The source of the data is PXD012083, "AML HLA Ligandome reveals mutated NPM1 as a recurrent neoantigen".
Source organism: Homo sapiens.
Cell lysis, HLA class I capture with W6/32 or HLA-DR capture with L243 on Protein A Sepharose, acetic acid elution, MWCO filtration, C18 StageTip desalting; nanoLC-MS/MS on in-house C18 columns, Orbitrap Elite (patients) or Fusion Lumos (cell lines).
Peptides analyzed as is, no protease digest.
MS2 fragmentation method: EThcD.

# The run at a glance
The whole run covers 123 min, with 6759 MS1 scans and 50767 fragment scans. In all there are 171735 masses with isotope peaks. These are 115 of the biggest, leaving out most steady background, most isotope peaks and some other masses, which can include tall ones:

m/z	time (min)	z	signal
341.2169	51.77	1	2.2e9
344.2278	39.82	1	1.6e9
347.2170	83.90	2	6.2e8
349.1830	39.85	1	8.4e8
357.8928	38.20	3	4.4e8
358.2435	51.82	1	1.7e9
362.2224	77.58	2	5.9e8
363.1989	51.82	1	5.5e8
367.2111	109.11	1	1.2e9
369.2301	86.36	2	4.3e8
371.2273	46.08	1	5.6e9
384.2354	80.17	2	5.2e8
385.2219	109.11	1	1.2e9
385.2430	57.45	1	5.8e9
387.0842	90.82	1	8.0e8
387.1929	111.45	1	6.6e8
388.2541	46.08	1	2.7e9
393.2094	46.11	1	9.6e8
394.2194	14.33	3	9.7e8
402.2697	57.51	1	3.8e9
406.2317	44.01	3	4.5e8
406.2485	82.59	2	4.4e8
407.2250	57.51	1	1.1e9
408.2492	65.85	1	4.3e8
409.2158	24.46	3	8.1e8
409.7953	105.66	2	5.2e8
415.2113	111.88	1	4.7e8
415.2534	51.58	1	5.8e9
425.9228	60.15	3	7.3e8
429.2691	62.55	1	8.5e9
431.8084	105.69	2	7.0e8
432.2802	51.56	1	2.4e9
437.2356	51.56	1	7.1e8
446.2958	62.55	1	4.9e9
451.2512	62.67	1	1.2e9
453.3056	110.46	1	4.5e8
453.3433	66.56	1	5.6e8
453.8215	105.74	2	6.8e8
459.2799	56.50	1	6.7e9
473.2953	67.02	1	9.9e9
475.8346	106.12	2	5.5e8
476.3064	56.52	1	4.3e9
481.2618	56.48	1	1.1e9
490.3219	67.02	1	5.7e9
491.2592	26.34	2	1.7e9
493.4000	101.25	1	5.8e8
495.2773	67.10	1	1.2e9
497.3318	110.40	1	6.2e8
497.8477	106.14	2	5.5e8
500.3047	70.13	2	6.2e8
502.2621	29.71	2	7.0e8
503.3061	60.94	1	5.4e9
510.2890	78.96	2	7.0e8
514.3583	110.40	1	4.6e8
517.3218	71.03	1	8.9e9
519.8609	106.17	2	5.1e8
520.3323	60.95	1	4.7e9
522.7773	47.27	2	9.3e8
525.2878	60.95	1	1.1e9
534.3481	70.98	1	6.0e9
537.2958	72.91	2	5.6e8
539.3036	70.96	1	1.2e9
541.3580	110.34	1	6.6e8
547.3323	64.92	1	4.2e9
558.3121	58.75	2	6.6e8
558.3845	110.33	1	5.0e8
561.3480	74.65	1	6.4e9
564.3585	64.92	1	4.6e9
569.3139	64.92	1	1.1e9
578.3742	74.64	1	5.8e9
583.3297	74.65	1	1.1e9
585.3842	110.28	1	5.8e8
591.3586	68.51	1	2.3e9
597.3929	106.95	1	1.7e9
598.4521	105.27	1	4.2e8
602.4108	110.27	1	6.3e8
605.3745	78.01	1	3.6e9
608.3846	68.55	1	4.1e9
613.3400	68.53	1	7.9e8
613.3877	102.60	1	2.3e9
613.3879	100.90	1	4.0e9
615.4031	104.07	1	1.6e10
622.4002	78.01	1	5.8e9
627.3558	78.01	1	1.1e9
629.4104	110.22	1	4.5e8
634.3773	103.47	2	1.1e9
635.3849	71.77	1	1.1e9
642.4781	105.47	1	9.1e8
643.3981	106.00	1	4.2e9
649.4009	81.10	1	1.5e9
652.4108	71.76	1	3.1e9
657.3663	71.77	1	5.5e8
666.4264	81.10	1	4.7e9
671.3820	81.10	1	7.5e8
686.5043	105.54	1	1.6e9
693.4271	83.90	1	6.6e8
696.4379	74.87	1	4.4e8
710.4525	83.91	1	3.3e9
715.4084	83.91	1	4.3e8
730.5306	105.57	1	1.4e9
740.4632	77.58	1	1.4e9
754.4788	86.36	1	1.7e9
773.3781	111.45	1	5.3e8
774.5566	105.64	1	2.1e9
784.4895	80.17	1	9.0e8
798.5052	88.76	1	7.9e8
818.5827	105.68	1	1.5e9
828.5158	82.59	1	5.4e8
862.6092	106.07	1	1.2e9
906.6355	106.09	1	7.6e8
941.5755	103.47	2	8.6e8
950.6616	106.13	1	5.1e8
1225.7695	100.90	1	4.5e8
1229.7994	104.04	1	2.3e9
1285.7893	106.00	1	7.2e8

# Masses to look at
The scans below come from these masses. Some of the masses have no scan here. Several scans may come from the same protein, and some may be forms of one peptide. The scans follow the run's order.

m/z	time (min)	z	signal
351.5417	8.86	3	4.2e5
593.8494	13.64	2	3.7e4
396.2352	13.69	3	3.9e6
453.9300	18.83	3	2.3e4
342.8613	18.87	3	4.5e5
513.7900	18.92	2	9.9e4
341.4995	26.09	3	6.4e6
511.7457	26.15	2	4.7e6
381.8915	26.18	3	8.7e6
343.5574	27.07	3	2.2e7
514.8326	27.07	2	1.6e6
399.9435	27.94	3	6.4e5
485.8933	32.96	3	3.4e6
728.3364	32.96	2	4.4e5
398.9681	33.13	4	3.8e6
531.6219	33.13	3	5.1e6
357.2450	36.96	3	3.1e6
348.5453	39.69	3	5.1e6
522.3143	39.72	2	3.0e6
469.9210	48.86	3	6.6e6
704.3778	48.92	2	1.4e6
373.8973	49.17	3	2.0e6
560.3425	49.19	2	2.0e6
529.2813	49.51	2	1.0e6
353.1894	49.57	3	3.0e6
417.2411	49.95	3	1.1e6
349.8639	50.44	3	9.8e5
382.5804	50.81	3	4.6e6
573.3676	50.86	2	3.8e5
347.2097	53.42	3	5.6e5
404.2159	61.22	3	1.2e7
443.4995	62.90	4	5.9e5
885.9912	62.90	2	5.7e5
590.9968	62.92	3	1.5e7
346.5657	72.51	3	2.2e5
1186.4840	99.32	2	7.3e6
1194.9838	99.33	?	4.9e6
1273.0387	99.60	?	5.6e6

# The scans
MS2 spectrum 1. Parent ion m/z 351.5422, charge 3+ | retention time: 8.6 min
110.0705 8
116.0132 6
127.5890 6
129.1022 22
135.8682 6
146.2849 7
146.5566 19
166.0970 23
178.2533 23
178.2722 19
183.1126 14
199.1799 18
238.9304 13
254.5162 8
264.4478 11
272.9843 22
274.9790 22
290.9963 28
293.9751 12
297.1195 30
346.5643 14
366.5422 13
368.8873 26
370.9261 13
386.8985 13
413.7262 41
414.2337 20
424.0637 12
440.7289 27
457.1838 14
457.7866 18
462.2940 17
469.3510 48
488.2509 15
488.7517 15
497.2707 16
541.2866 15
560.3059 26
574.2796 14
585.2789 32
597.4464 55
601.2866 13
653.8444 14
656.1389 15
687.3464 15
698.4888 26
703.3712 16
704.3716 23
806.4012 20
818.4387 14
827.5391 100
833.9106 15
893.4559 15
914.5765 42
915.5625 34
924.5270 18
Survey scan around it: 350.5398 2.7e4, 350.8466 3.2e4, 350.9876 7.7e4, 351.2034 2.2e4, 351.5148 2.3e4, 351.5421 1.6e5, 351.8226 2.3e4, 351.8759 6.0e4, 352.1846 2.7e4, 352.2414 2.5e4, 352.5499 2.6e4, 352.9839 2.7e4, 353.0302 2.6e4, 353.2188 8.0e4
Peak assignments:
110.0705	H immonium
199.1799	a2
413.7262	y7 2+
457.1838	z4
457.7866	c8 2+
469.3510	c4
585.2789	z5
597.4464	c5
601.2866	y5
698.4888	c6
827.5391	c7
914.5765	c8
Call: LLPKKTESH - firm, 99%

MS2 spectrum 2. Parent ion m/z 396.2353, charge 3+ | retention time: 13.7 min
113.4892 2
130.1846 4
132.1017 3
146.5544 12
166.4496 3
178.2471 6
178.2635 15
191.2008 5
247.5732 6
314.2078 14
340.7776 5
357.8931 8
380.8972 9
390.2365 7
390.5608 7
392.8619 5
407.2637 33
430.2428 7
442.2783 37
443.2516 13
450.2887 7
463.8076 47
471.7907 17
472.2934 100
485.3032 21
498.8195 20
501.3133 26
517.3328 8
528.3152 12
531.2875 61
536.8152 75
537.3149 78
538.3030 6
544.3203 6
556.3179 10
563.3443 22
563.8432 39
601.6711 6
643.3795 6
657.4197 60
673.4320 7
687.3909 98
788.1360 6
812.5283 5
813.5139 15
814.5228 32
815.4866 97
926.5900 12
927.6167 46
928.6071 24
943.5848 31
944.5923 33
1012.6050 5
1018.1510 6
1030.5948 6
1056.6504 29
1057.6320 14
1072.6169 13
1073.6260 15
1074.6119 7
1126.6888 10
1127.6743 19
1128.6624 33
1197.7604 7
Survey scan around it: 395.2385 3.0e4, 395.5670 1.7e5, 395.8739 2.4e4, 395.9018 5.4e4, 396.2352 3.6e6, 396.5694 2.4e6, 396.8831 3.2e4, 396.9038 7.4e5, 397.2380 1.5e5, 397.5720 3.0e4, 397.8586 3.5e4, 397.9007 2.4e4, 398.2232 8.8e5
Peak assignments:
132.1017	y1
357.8931	y8 3+
390.2365	prec-H2O 3+
390.5608	prec-NH3 3+
407.2637	z6 2+
463.8076	z7 2+
472.2934	c7 2+
501.3133	z4
517.3328	y4
531.2875	c4
536.8152	c8 2+
537.3149	c8 2+ iso1
657.4197	z5
673.4320	y5
687.3909	c5
813.5139	z6
814.5228	z6+H
815.4866	c6
926.5900	z7
943.5848	c7
944.5923	c7 iso1
1056.6504	z8+H
1072.6169	c8
1073.6260	c8 iso1
Call: DELRRKKEI - firm, 99%

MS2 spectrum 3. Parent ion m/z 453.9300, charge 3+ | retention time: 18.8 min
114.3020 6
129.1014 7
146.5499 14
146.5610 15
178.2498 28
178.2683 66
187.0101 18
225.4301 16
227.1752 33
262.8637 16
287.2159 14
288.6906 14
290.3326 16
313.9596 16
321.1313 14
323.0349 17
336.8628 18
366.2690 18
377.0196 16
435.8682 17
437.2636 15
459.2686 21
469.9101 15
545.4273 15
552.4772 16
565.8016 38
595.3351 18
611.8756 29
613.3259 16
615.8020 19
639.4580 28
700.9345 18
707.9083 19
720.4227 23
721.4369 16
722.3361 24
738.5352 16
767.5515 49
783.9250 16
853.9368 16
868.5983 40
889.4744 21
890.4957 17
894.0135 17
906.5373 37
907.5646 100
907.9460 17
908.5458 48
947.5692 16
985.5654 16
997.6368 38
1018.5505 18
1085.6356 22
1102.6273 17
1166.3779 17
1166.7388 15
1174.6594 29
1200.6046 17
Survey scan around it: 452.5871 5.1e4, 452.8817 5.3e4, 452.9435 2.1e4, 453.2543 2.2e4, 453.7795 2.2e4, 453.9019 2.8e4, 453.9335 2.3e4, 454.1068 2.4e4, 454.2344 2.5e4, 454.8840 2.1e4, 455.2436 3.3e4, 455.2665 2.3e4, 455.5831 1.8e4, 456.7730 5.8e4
Peak assignments:
595.3351	y10 2+
639.4580	c6
722.3361	z6
767.5515	c7
868.5983	c8
997.6368	c9
1174.6594	z10+H
Call: AVLLPKKTESHH - tentative, 50%

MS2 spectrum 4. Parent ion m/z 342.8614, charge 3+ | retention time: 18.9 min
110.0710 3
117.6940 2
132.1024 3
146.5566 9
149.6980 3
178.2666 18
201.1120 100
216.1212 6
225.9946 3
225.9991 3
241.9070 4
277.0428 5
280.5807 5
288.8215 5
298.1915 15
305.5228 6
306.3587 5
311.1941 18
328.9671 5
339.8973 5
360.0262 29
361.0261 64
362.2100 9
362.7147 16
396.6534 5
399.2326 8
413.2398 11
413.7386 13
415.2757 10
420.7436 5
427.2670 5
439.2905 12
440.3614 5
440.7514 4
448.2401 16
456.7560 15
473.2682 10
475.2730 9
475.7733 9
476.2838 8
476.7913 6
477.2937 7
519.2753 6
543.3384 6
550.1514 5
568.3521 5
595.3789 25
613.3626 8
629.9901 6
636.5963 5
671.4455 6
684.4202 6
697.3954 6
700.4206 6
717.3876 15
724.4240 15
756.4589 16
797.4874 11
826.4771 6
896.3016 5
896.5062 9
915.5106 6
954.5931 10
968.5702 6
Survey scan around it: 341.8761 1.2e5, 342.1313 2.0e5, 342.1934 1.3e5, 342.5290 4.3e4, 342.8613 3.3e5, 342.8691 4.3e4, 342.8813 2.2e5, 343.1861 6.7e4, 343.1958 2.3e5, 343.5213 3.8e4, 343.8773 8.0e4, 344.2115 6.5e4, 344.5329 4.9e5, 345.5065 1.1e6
Peak assignments:
110.0710	H immonium
132.1024	y1
298.1915	c5 2+
311.1941	c2
362.7147	c6 2+
413.2398	c7 2+
439.2905	c3
448.2401	b8 2+
456.7560	c8 2+
595.3789	c5
717.3876	z7
724.4240	c6
Call: HRKVGETSL - firm, 99%

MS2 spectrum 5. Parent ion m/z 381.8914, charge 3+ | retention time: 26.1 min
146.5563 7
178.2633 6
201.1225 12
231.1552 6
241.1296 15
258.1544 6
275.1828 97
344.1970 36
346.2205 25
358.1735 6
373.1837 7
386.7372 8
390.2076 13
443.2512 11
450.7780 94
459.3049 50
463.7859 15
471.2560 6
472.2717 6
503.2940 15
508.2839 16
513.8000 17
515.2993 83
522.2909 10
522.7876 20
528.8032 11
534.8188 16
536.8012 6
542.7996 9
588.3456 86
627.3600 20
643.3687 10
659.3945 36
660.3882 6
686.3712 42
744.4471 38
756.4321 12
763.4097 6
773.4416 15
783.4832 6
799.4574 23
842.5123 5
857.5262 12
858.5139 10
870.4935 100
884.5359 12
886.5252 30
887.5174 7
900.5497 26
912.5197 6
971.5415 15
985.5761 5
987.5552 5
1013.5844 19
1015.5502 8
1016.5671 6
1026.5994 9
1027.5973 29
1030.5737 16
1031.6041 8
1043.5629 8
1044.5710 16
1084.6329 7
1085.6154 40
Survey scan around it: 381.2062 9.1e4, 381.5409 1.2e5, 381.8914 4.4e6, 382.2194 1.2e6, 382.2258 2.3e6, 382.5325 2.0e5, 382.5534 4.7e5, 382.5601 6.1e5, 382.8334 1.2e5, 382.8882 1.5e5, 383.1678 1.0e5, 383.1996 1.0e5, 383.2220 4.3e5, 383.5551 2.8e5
Peak assignments:
241.1296	b2-NH3
258.1544	b2
275.1828	c2
346.2205	c3
450.7780	c7 2+
459.3049	c4
513.8000	z8 2+
515.2993	c8 2+
588.3456	c5
686.3712	z5
744.4471	c6
799.4574	z6
870.4935	z7
900.5497	c7
1026.5994	z8
1027.5973	z8+H
Call: TRALERREL - firm, 99%

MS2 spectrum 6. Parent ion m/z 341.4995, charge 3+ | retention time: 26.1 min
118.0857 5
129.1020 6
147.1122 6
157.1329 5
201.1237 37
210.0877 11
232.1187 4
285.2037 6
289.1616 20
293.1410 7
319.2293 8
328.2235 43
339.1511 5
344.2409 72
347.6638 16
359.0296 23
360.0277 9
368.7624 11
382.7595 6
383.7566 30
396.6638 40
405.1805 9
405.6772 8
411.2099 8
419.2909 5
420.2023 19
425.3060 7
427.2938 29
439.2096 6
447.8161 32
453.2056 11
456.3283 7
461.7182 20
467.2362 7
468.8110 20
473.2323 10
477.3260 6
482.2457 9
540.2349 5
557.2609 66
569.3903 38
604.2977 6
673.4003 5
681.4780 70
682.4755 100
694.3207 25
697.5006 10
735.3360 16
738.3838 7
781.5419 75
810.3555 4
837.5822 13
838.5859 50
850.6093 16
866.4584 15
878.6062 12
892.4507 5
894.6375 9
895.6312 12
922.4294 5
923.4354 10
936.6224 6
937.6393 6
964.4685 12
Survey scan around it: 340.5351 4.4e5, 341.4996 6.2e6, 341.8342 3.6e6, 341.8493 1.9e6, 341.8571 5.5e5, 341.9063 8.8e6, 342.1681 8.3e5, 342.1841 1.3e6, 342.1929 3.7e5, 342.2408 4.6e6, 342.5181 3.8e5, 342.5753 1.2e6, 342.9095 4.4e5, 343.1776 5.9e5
Peak assignments:
118.0857	y1
289.1616	c2
339.1511	b5 2+
347.6638	c5 2+
396.6638	b6 2+
405.1805	c6 2+
420.2023	c3
453.2056	b7 2+
461.7182	c7 2+
467.2362	z4
540.2349	b4
557.2609	c4
604.2977	z5
694.3207	c5
735.3360	z6
892.4507	z7+H
922.4294	c7
Call: DRMHHDIV - firm, 99%

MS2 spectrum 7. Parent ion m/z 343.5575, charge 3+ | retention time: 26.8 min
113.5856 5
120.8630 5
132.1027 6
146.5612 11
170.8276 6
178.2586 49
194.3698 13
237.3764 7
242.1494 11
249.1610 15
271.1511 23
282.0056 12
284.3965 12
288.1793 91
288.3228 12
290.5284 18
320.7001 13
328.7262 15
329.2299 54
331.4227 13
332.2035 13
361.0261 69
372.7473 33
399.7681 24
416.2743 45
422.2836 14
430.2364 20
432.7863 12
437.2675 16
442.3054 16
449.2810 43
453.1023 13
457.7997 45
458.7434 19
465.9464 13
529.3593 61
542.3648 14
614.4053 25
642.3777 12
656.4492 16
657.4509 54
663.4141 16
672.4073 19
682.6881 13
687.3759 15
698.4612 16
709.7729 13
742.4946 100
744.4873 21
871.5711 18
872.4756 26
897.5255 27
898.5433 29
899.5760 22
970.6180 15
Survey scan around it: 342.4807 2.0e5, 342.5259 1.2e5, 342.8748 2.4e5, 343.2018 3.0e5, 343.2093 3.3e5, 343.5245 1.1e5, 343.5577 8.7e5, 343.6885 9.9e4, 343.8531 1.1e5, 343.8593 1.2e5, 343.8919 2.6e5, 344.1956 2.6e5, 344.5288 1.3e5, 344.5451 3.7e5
Peak assignments:
132.1027	y1
271.1511	b2
288.1793	c2
329.2299	c5 2+
372.7473	c6 2+
416.2743	c3
422.2836	c7 2+
449.2810	b8 2+
457.7997	c8 2+
529.3593	c4
614.4053	z6
656.4492	c5-H
657.4509	c5
742.4946	z7
744.4873	c6
Call: NRKIKSVAL - firm, 99%

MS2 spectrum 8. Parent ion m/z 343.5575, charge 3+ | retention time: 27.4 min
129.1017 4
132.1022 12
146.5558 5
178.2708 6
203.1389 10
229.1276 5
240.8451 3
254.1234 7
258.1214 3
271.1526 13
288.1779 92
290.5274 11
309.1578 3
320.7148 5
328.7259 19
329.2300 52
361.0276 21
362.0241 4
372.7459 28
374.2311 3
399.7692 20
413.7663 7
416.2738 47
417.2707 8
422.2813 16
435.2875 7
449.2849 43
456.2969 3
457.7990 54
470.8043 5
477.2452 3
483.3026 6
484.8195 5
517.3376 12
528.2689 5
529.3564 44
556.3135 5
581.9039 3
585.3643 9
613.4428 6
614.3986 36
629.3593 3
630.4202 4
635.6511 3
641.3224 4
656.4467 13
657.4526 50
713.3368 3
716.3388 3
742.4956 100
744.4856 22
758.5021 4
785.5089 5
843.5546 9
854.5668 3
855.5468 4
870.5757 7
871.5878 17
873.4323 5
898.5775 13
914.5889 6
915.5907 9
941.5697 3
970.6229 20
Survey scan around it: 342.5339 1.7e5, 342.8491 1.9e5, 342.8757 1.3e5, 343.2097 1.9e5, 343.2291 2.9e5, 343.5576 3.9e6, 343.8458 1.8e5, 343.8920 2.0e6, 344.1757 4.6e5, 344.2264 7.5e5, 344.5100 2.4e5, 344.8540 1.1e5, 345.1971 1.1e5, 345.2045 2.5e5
The same precursor as scan 7. Shared peaks include scan 7's c5 2+, c6, c6 2+, c7 2+, c8 2+, y1, z6 and z7.
Peak assignments:
132.1022	y1
203.1389	y2
254.1234	b2-NH3
271.1526	b2
288.1779	c2
320.7148	b5 2+
329.2300	c5 2+
372.7459	c6 2+
374.2311	z4+H
413.7663	b7 2+
416.2738	c3
422.2813	c7 2+
449.2849	b8 2+
457.7990	c8 2+
517.3376	y5
529.3564	c4
614.3986	z6
630.4202	y6
656.4467	c5-H
657.4526	c5
742.4956	z7
744.4856	c6
843.5546	c7
914.5889	c8
Call: NRKIKSVAL - firm, 99%

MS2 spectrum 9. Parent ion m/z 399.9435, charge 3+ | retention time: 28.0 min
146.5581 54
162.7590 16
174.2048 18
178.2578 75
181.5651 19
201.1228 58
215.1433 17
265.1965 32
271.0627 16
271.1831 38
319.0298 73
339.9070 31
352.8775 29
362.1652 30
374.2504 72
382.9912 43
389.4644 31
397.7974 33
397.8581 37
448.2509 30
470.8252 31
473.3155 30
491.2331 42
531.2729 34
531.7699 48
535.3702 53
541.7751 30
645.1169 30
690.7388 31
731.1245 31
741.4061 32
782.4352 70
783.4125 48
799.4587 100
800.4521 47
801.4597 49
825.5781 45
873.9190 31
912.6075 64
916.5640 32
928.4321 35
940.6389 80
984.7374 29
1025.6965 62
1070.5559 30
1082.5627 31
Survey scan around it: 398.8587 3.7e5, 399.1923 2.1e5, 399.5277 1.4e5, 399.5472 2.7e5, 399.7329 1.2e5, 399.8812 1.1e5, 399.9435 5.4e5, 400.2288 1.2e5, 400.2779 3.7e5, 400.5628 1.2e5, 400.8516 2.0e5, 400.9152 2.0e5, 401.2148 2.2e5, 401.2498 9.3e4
Peak assignments:
374.2504	c3
470.8252	c8 2+
473.3155	c4
825.5781	z7
912.6075	z8
940.6389	c8
1025.6965	z9
Call: RLSVIVVRKK - good, 95%

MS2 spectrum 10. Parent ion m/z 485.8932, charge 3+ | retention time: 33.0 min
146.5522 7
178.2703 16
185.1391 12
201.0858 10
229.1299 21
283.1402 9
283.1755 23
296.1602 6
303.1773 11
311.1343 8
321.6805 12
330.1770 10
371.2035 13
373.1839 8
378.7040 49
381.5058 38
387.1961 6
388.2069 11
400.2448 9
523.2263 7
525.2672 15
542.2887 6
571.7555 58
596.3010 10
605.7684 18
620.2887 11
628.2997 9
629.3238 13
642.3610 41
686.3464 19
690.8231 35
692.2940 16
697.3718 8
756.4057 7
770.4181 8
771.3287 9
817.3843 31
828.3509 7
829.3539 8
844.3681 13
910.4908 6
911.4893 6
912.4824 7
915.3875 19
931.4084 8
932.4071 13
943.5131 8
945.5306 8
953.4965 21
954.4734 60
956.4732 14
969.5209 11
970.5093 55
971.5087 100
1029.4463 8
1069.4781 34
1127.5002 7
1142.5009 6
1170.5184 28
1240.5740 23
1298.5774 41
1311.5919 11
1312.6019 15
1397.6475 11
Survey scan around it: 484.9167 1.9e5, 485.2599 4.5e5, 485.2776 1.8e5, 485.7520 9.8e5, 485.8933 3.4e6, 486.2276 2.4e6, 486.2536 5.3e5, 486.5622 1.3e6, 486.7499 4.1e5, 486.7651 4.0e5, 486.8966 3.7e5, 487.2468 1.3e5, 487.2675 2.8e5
Peak assignments:
201.0858	b2
296.1602	b3-H2O
303.1773	y2
381.5058	y10 3+
387.1961	y3-NH3
388.2069	z3
523.2263	y9 2+
525.2672	b5
542.2887	c5
571.7555	y10 2+
620.2887	z11 2+
628.2997	y11 2+
629.3238	c6
686.3464	c7
771.3287	z6
817.3843	c8
828.3509	z7
844.3681	y7
915.3875	b9
931.4084	y8
932.4071	c9
1029.4463	z9
1069.4781	c10
1142.5009	y10
1170.5184	c11
1240.5740	z11+H
1298.5774	c12
Call: EAIPNSGMDHTQR - firm, 99%

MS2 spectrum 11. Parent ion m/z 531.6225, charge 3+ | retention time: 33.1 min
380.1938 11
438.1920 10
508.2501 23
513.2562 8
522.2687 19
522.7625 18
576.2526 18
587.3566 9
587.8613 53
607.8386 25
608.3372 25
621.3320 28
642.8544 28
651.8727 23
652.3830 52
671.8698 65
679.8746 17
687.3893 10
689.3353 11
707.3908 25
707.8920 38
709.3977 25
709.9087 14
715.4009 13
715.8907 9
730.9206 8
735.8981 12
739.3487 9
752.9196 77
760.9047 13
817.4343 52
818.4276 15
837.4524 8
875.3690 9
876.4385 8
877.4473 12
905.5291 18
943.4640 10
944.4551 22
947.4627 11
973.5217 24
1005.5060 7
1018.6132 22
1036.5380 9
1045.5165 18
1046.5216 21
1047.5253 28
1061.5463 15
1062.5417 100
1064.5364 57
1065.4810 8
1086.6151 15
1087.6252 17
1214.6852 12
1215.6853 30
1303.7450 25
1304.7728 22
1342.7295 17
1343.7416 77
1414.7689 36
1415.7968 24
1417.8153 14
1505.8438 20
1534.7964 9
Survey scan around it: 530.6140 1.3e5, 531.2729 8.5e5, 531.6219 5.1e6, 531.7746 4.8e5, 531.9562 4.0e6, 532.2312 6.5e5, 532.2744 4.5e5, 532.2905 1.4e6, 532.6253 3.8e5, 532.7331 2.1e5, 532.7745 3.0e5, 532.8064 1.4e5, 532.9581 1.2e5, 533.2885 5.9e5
Peak assignments:
380.1938	c3
508.2501	c4
576.2526	z5
587.8613	c9 2+
607.8386	z10 2+
608.3372	z10 2+ iso1
621.3320	c5
652.3830	c10 2+
671.8698	z11 2+
679.8746	y11 2+
689.3353	z6
707.3908	z12 2+
707.8920	z12 2+ iso1
709.3977	c11 2+
715.4009	y12 2+
735.8981	b12-NH3 2+
752.9196	c12 2+
817.4343	z7
905.5291	c7
973.5217	z8
1018.6132	c8
1086.6151	z9
1087.6252	z9+H
1214.6852	z10
1215.6853	z10+H
1303.7450	c10
1342.7295	z11
1343.7416	z11+H
1414.7689	z12+H
1417.8153	c11
Call: YAQQLRKLRENSS - firm, 99%

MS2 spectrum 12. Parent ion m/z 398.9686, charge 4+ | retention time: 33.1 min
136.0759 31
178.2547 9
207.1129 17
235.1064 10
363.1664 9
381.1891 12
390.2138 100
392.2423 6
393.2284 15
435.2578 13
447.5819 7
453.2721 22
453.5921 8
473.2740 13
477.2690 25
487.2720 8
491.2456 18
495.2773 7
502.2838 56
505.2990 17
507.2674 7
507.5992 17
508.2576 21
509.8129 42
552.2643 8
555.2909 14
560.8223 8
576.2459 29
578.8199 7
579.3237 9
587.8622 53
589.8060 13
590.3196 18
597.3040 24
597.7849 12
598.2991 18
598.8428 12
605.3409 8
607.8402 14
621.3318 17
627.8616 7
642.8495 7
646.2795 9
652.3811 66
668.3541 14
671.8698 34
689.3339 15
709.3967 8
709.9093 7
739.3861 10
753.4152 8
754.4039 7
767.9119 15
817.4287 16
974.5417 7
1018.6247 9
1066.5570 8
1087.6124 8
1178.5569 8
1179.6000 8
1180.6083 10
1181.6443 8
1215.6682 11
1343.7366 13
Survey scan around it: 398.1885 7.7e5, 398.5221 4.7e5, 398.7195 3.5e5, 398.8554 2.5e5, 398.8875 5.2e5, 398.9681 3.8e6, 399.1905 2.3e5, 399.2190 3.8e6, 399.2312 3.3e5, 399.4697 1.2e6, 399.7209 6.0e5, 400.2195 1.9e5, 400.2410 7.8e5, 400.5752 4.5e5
Same neutral mass as scan 11, at another charge and at about the same time. Shared peaks include that scan's c9 2+, c10 2+, c11 2+, z5, z6, z7, z10 2+ and z11 2+.
Peak assignments:
136.0759	Y immonium
207.1129	a2
235.1064	b2
363.1664	b3
392.2423	c9 3+
435.2578	c10 3+
453.2721	c7 2+
453.5921	y11 3+
473.2740	c11 3+
477.2690	y12 3+
487.2720	z8 2+
495.2773	y8 2+
502.2838	c12 3+
508.2576	c4
509.8129	c8 2+
576.2459	z5
587.8622	c9 2+
607.8402	z10 2+
621.3318	c5
652.3811	c10 2+
671.8698	z11 2+
689.3339	z6
709.3967	c11 2+
817.4287	z7
974.5417	z8+H
1018.6247	c8
1343.7366	z11+H
Call: YAQQLRKLRENSS - firm, 99%

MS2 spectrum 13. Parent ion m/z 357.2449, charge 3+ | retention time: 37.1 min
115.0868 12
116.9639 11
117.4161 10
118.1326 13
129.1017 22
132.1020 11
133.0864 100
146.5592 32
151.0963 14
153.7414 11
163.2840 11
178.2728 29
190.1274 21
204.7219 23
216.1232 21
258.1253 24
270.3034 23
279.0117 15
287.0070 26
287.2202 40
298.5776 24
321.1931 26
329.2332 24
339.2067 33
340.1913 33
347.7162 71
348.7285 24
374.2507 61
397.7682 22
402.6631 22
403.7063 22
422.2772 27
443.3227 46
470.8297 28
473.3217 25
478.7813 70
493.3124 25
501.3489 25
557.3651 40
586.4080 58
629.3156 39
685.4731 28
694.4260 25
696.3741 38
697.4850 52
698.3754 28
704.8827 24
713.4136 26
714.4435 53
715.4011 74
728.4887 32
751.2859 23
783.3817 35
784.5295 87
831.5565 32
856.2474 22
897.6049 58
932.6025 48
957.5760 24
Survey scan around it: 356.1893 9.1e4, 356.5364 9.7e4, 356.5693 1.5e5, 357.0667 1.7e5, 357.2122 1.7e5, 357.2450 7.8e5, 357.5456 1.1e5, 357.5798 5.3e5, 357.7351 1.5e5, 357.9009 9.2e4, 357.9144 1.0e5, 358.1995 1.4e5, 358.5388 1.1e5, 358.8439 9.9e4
Relative to scan 9, this peptide measures about 128.10 Da lighter. Shared peaks include that scan's c3, c4 and c8 2+. Moved by the same mass: that scan's z7 to 697.4850 (z6 here), z9 to 897.6049 (z8 here).
Peak assignments:
129.1017	y1-H2O
287.2202	c2
329.2332	a3
374.2507	c3
470.8297	c8 2+
473.3217	c4
501.3489	y4
586.4080	c5
685.4731	c6
697.4850	z6
784.5295	c7
897.6049	z8
Call: RLSVIVVRK - firm, 99%

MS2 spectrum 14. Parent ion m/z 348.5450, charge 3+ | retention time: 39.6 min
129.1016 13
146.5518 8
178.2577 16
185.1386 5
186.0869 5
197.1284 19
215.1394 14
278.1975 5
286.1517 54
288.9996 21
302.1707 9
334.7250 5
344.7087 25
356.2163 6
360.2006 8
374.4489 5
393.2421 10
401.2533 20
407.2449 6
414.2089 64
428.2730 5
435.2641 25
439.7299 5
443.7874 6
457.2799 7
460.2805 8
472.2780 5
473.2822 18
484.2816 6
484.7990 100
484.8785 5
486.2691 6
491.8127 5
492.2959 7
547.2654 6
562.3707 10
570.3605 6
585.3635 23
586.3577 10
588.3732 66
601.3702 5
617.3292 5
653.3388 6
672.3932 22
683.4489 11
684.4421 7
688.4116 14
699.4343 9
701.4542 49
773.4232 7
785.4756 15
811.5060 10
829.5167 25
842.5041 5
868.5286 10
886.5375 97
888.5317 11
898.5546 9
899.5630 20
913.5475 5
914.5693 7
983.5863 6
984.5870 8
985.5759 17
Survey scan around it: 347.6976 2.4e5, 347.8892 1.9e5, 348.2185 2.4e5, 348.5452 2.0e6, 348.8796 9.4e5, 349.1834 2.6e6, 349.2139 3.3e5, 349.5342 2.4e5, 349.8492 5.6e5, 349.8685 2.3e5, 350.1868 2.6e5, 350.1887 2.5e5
Peak assignments:
186.0869	internal-QG
215.1394	a2
344.7087	y6 2+
356.2163	b3
360.2006	y3
393.2421	z7 2+
401.2533	y7 2+
435.2641	b8 2+
457.2799	internal-SKLQ
460.2805	c4
473.2822	y4
585.3635	z5
588.3732	c5
601.3702	y5
672.3932	z6
684.4421	b6
688.4116	y6
701.4542	c6
785.4756	z7
829.5167	c7
886.5375	c8
898.5546	z8
899.5630	z8+H
914.5693	y8
Call: EIISKLQGR - firm, 99%

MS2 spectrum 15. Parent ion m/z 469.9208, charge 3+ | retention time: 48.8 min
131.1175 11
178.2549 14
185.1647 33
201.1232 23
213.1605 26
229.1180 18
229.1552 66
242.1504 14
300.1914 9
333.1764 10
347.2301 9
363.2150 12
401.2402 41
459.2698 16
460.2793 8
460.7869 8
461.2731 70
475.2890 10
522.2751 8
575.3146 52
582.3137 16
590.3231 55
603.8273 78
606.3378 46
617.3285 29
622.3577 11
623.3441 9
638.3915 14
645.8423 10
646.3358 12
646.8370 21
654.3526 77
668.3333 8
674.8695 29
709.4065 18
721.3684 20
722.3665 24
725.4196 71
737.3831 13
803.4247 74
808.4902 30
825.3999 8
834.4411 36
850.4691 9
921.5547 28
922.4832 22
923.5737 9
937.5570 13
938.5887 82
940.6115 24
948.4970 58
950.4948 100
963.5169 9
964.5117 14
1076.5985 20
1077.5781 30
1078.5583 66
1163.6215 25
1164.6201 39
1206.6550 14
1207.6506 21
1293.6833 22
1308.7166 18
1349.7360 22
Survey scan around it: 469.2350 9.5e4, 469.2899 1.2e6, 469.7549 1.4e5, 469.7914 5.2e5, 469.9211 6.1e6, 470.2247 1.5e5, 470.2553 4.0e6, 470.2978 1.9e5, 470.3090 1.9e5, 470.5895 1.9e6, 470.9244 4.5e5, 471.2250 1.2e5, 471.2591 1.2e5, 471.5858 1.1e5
Peak assignments:
201.1232	a2
229.1180	b2
333.1764	c3
347.2301	y3
459.2698	z4
460.2793	z4+H
461.2731	c4
475.2890	y4
575.3146	c5
582.3137	z10 2+
590.3231	y10 2+
603.8273	c10 2+
606.3378	z5
622.3577	y5
645.8423	b11 2+
646.3358	y11-NH3 2+
646.8370	z11 2+
654.3526	c11 2+
721.3684	z6
737.3831	y6
803.4247	c7
834.4411	z7
850.4691	y7
948.4970	z8
950.4948	c8
964.5117	y8
1076.5985	z9
1078.5583	c9
1163.6215	z10
1206.6550	c10
1207.6506	c10 iso1
Call: VESKNLDFQKTV - firm, 99%

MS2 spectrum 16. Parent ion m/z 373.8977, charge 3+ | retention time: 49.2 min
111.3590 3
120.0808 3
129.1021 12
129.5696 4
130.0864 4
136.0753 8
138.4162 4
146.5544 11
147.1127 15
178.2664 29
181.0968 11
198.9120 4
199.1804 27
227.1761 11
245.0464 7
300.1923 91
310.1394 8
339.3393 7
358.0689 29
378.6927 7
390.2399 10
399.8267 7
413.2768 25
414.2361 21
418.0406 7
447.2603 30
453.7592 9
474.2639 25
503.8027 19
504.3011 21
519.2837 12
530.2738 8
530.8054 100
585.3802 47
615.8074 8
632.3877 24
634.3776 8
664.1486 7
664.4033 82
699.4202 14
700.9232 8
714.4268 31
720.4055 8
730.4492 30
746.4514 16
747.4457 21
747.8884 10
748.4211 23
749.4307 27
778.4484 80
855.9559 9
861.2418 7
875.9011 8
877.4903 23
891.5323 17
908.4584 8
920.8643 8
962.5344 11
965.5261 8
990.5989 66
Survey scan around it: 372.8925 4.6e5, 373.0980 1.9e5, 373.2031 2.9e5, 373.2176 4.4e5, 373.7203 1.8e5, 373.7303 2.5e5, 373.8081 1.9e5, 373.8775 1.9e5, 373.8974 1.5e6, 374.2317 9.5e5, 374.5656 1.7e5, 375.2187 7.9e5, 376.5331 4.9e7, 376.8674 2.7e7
Peak assignments:
129.1021	y1-H2O
130.0864	y1-NH3
136.0753	Y immonium
147.1127	y1
199.1804	a2
227.1761	b2
390.2399	b3
447.2603	y7 2+
503.8027	y8 2+
504.3011	y8 2+ iso1
519.2837	b4
585.3802	z5
664.4033	c5
714.4268	z6
730.4492	y6
778.4484	c6
877.4903	z7
891.5323	c7
990.5989	c8
Call: LLYEKNLVK - firm, 99%

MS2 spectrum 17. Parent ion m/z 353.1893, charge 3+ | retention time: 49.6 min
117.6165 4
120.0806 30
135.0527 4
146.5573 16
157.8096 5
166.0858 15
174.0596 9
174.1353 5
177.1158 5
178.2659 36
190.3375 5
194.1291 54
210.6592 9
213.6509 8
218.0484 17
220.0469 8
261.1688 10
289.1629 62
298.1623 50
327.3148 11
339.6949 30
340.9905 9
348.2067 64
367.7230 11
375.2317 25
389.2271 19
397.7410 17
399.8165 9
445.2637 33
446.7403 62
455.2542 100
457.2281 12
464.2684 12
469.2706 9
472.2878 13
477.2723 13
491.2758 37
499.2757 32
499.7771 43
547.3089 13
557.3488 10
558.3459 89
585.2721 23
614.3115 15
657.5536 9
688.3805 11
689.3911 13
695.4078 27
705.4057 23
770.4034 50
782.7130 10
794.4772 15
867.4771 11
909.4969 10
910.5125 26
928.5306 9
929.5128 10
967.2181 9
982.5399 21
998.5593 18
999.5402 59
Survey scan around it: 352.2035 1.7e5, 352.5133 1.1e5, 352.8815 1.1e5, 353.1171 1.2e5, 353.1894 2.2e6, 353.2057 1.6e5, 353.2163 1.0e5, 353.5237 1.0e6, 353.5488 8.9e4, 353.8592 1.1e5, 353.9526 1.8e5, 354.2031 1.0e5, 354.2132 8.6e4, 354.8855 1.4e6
Peak assignments:
120.0806	F immonium
166.0858	y1
289.1629	c2
339.6949	b5 2+
348.2067	c5 2+
389.2271	b6 2+
397.7410	c6 2+
445.2637	c3
446.7403	b7 2+
455.2542	c7 2+
558.3459	c4
614.3115	z5
695.4078	c5
770.4034	z6
794.4772	c6
909.4969	c7
Call: DRRIHVDF - firm, 99%

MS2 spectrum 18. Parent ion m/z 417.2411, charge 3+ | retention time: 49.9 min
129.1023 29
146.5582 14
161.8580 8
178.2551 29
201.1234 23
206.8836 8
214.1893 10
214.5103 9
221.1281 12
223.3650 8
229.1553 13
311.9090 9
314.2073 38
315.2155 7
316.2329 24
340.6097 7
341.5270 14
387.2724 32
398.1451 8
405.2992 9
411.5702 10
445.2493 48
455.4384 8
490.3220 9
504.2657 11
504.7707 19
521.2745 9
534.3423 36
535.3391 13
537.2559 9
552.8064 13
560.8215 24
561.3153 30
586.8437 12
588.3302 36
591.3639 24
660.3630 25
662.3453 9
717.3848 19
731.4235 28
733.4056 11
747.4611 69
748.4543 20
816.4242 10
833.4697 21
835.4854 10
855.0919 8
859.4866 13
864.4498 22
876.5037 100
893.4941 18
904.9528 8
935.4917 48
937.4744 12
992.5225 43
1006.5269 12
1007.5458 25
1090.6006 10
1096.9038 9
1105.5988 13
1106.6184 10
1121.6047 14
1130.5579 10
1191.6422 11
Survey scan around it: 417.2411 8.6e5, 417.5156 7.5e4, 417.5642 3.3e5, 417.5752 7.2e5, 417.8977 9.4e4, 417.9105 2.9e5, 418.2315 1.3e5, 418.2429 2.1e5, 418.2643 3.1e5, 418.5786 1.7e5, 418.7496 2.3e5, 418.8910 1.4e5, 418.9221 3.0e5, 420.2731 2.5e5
Peak assignments:
129.1023	y1-H2O
214.1893	a2
316.2329	c3
387.2724	c4
411.5702	prec-NH3 3+
504.2657	z4
504.7707	y9 2+
534.3423	c5
552.8064	y10-NH3 2+
560.8215	c10 2+
561.3153	y10 2+
591.3639	c6
660.3630	z5
717.3848	z6
733.4056	y6
747.4611	c7
859.4866	b8
864.4498	z7
876.5037	c8
935.4917	z8
992.5225	z9
1007.5458	c9
1105.5988	z10
1121.6047	y10
Call: KIGAFGREMLK - firm, 99%

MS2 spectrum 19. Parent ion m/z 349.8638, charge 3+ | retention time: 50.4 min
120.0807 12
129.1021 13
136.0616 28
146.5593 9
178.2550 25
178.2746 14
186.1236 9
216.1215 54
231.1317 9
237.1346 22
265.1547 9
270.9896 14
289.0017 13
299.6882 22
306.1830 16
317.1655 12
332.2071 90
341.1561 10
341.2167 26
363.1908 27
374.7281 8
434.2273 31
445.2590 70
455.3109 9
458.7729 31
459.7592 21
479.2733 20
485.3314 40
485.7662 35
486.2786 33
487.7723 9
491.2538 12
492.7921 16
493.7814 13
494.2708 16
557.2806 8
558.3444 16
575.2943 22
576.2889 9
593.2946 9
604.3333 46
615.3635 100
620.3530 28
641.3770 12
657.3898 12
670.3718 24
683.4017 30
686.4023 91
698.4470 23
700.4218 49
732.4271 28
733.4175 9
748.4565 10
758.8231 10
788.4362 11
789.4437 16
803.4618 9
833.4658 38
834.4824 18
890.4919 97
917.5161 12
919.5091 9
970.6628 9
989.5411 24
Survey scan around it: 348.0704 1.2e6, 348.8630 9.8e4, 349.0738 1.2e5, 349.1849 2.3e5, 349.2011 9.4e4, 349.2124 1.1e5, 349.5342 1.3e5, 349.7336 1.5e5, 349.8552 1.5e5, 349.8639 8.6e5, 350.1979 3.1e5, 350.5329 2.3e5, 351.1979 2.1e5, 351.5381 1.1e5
Peak assignments:
120.0807	F immonium
216.1215	z2
306.1830	y9 3+
317.1655	c3
363.1908	z3
374.7281	y7 2+
434.2273	z4
445.2590	c4
458.7729	y9 2+
491.2538	z5
558.3444	c5
604.3333	z6
615.3635	c6
620.3530	y6
686.4023	c7
732.4271	z7
803.4618	z8
833.4658	c8
890.4919	c9
Call: MPAKIGAFGR - firm, 99%

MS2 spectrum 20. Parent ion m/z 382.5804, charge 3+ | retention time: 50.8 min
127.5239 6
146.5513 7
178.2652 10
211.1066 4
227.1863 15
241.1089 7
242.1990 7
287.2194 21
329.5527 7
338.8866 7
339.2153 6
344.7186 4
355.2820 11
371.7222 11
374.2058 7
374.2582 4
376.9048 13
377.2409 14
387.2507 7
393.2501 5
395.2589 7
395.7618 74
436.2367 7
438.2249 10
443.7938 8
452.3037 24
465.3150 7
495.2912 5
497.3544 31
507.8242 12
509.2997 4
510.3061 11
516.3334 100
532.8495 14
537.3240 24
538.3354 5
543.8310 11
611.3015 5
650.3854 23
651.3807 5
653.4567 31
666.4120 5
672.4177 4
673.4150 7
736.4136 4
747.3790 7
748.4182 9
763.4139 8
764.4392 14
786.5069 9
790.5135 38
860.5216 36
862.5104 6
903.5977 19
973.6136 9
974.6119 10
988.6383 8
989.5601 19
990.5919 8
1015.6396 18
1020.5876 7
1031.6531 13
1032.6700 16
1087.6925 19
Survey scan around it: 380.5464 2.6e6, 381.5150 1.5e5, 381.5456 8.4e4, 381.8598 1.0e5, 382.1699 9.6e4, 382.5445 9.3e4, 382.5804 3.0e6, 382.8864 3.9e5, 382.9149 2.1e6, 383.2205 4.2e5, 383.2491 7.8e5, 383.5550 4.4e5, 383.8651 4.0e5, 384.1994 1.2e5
Peak assignments:
242.1990	a2
287.2194	c2
355.2820	a3
376.9048	prec-NH3 3+
377.2409	prec-NH3 3+ iso1
387.2507	b6 2+
395.7618	c6 2+
443.7938	b7 2+
452.3037	c7 2+
495.2912	z4+H
497.3544	c4
507.8242	b8 2+
510.3061	y4
516.3334	c8 2+
650.3854	z5
653.4567	c5
666.4120	y5
790.5135	c6
860.5216	z7
903.5977	c7
973.6136	z8
974.6119	z8+H
1031.6531	c8
Call: RIIPRHLQL - firm, 99%

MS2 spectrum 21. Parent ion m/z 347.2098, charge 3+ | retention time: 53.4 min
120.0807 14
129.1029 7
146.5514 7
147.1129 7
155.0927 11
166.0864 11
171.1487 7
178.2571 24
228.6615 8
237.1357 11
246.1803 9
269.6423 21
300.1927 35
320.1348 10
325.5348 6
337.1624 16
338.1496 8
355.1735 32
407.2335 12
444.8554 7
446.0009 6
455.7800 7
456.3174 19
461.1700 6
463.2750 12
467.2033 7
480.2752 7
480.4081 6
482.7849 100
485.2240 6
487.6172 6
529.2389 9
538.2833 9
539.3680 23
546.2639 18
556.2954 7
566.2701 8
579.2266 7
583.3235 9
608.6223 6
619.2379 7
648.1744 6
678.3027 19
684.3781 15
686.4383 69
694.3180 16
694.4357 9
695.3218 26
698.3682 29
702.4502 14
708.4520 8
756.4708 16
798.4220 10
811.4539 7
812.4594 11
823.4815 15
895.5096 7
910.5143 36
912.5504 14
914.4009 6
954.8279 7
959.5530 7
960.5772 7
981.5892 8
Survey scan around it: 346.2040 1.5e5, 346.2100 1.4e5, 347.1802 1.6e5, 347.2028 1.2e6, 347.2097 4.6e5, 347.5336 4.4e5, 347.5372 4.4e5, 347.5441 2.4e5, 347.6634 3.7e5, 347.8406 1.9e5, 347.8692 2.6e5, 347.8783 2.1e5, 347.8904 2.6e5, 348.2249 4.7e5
Peak assignments:
129.1029	y1-H2O
147.1129	y1
228.6615	y4 2+
246.1803	y2
407.2335	y7 2+
456.3174	y4
811.4539	c7
910.5143	z8
Call: ILDNQPIVK - good, 85%

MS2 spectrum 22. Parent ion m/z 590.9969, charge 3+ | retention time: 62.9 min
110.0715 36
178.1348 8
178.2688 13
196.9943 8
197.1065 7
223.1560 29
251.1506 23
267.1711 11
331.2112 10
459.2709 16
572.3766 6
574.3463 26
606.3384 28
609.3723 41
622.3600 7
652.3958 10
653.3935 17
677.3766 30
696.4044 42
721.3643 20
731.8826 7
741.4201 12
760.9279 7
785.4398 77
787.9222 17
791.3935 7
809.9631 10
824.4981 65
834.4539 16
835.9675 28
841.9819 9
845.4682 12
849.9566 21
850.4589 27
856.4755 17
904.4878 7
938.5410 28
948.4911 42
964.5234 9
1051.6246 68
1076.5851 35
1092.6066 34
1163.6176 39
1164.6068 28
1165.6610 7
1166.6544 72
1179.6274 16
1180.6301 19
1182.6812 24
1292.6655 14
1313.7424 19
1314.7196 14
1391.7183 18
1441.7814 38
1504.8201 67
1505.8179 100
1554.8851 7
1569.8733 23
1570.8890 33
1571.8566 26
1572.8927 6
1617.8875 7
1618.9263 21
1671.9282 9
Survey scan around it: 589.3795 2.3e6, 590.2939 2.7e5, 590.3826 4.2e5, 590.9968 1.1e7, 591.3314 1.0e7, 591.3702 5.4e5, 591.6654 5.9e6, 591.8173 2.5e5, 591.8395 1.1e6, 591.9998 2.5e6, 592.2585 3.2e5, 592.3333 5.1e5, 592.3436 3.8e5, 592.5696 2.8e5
Against scan 15, the neutral mass is about 363.23 Da heavier. Shared peaks include scan 15's y8, z4, z5, z6, z7, z8, z9 and z10. Moved by the same mass: scan 15's c3 to 696.4044 (c6 here), c4 to 824.4981 (c7 here), c5 to 938.5410 (c8 here), c7 to 1166.6544 (c10 here), c9 to 1441.7814 (c12 here).
Peak assignments:
110.0715	H immonium
223.1560	a2
251.1506	b2
267.1711	c2-H
331.2112	z3
459.2709	z4
606.3384	z5
609.3723	c5
622.3600	y5
696.4044	c6
721.3643	z6
760.9279	y13 2+
785.4398	c13 2+
824.4981	c7
834.4539	z7
835.9675	c14 2+
850.4589	y7
904.4878	b8-NH3
938.5410	c8
948.4911	z8
964.5234	y8
1051.6246	c9
1076.5851	z9
1092.6066	y9
1163.6176	z10
1166.6544	c10
1179.6274	y10
1180.6301	y10 iso1
1292.6655	z11
1391.7183	z12
1441.7814	c12
1504.8201	z13
1505.8179	z13+H
1569.8733	c13
1570.8890	c13 iso1
1617.8875	z14
Call: HLLVESKNLDFQKTV - firm, 99%

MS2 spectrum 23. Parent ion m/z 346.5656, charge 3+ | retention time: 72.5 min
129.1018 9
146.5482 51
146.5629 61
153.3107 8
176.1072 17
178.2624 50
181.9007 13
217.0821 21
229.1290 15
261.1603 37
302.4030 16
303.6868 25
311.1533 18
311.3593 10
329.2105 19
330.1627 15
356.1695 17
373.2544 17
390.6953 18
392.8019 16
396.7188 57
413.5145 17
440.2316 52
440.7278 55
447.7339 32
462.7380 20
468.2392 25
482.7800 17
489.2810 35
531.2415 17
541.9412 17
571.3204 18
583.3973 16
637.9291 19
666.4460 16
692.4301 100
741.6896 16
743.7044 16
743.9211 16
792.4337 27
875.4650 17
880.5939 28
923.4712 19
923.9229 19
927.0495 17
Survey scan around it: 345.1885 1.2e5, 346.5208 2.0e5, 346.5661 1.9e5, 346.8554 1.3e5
Peak assignments:
373.2544	c3
583.3973	c5
666.4460	z6
880.5939	c8
Call: KLNIPAILR - fair, 65%

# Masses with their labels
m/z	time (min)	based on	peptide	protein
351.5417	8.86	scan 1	LLPKKTESH	H2AC4 (or a close relative)
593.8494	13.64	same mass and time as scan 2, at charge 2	DELRRKKEI	DDX17
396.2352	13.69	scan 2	DELRRKKEI	DDX17
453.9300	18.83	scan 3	AVLLPKKTESHH (uncertain)	H2AC4 (or a close relative), if the peptide is right
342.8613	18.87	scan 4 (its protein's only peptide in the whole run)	HRKVGETSL	CEP250 (rests on one peptide)
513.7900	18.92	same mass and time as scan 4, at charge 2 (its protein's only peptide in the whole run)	HRKVGETSL	CEP250 (rests on one peptide)
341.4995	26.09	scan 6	DRMHHDIV	NOTCH2
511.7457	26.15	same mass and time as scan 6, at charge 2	DRMHHDIV	NOTCH2
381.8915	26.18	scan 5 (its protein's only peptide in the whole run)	TRALERREL	RPP38 (rests on one peptide)
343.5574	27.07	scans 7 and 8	NRKIKSVAL	SLC44A1
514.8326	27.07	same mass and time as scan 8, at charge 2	NRKIKSVAL	SLC44A1
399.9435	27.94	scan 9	RLSVIVVRKK	PIWIL4
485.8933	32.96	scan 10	EAIPNSGMDHTQR	SLC44A1
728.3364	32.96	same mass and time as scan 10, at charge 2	EAIPNSGMDHTQR	SLC44A1
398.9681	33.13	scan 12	YAQQLRKLRENSS	LRPPRC
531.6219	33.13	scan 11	YAQQLRKLRENSS	LRPPRC
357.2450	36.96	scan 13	RLSVIVVRK	PIWIL4
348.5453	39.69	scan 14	EIISKLQGR	PHKA2
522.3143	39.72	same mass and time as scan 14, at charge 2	EIISKLQGR	PHKA2
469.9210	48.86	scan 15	VESKNLDFQKTV	LRPPRC
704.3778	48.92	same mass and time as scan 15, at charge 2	VESKNLDFQKTV	LRPPRC
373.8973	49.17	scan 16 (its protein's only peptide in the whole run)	LLYEKNLVK	ST6GAL1 (rests on one peptide)
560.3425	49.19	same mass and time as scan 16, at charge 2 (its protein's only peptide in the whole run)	LLYEKNLVK	ST6GAL1 (rests on one peptide)
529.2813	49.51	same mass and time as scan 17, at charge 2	DRRIHVDF	PPIL4
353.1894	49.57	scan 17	DRRIHVDF	PPIL4
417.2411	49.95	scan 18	KIGAFGREMLK	SPTLC2
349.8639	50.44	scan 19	MPAKIGAFGR	SPTLC2
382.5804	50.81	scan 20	RIIPRHLQL	H2AC4 (or a close relative)
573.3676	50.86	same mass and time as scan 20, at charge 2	RIIPRHLQL	H2AC4 (or a close relative)
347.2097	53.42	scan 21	ILDNQPIVK	CHD9
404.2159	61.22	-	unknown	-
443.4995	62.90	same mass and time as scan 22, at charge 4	HLLVESKNLDFQKTV	LRPPRC
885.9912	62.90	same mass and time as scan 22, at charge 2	HLLVESKNLDFQKTV	LRPPRC
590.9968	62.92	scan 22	HLLVESKNLDFQKTV	LRPPRC
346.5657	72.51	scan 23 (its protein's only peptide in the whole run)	KLNIPAILR (uncertain)	PHF14, if the peptide is right (rests on one peptide)
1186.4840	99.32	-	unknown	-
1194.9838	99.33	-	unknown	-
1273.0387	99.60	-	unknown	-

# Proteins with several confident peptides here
- Scans 1 and 20: 2 peptides of Histone H2A type 1-B/E (H2AC4, P04908). These scans cover residues 78-86 and 116-124 of its 130 residues. Each could also come from a close relative. Scan 3 may belong here too.
- Scans 7, 8 and 10: 2 peptides of Choline transporter-like protein 1 (SLC44A1, Q8WWI5). These scans cover residues 77-89 and 104-112 of its 657 residues.
- Scans 9 and 13: 2 peptides of Piwi-like protein 4 (PIWIL4, Q7Z3Z4). These scans cover residues 725-734 of its 852 residues.
- Scans 11, 12, 15 and 22: 3 peptides of Leucine-rich PPR motif-containing protein, mitochondrial (LRPPRC, P42704). These scans cover residues 643-657 and 1382-1394 of its 1394 residues.
- Scans 18 and 19: 2 peptides of Serine palmitoyltransferase 2 (SPTLC2, O15270). These scans cover residues 475-488 of its 562 residues.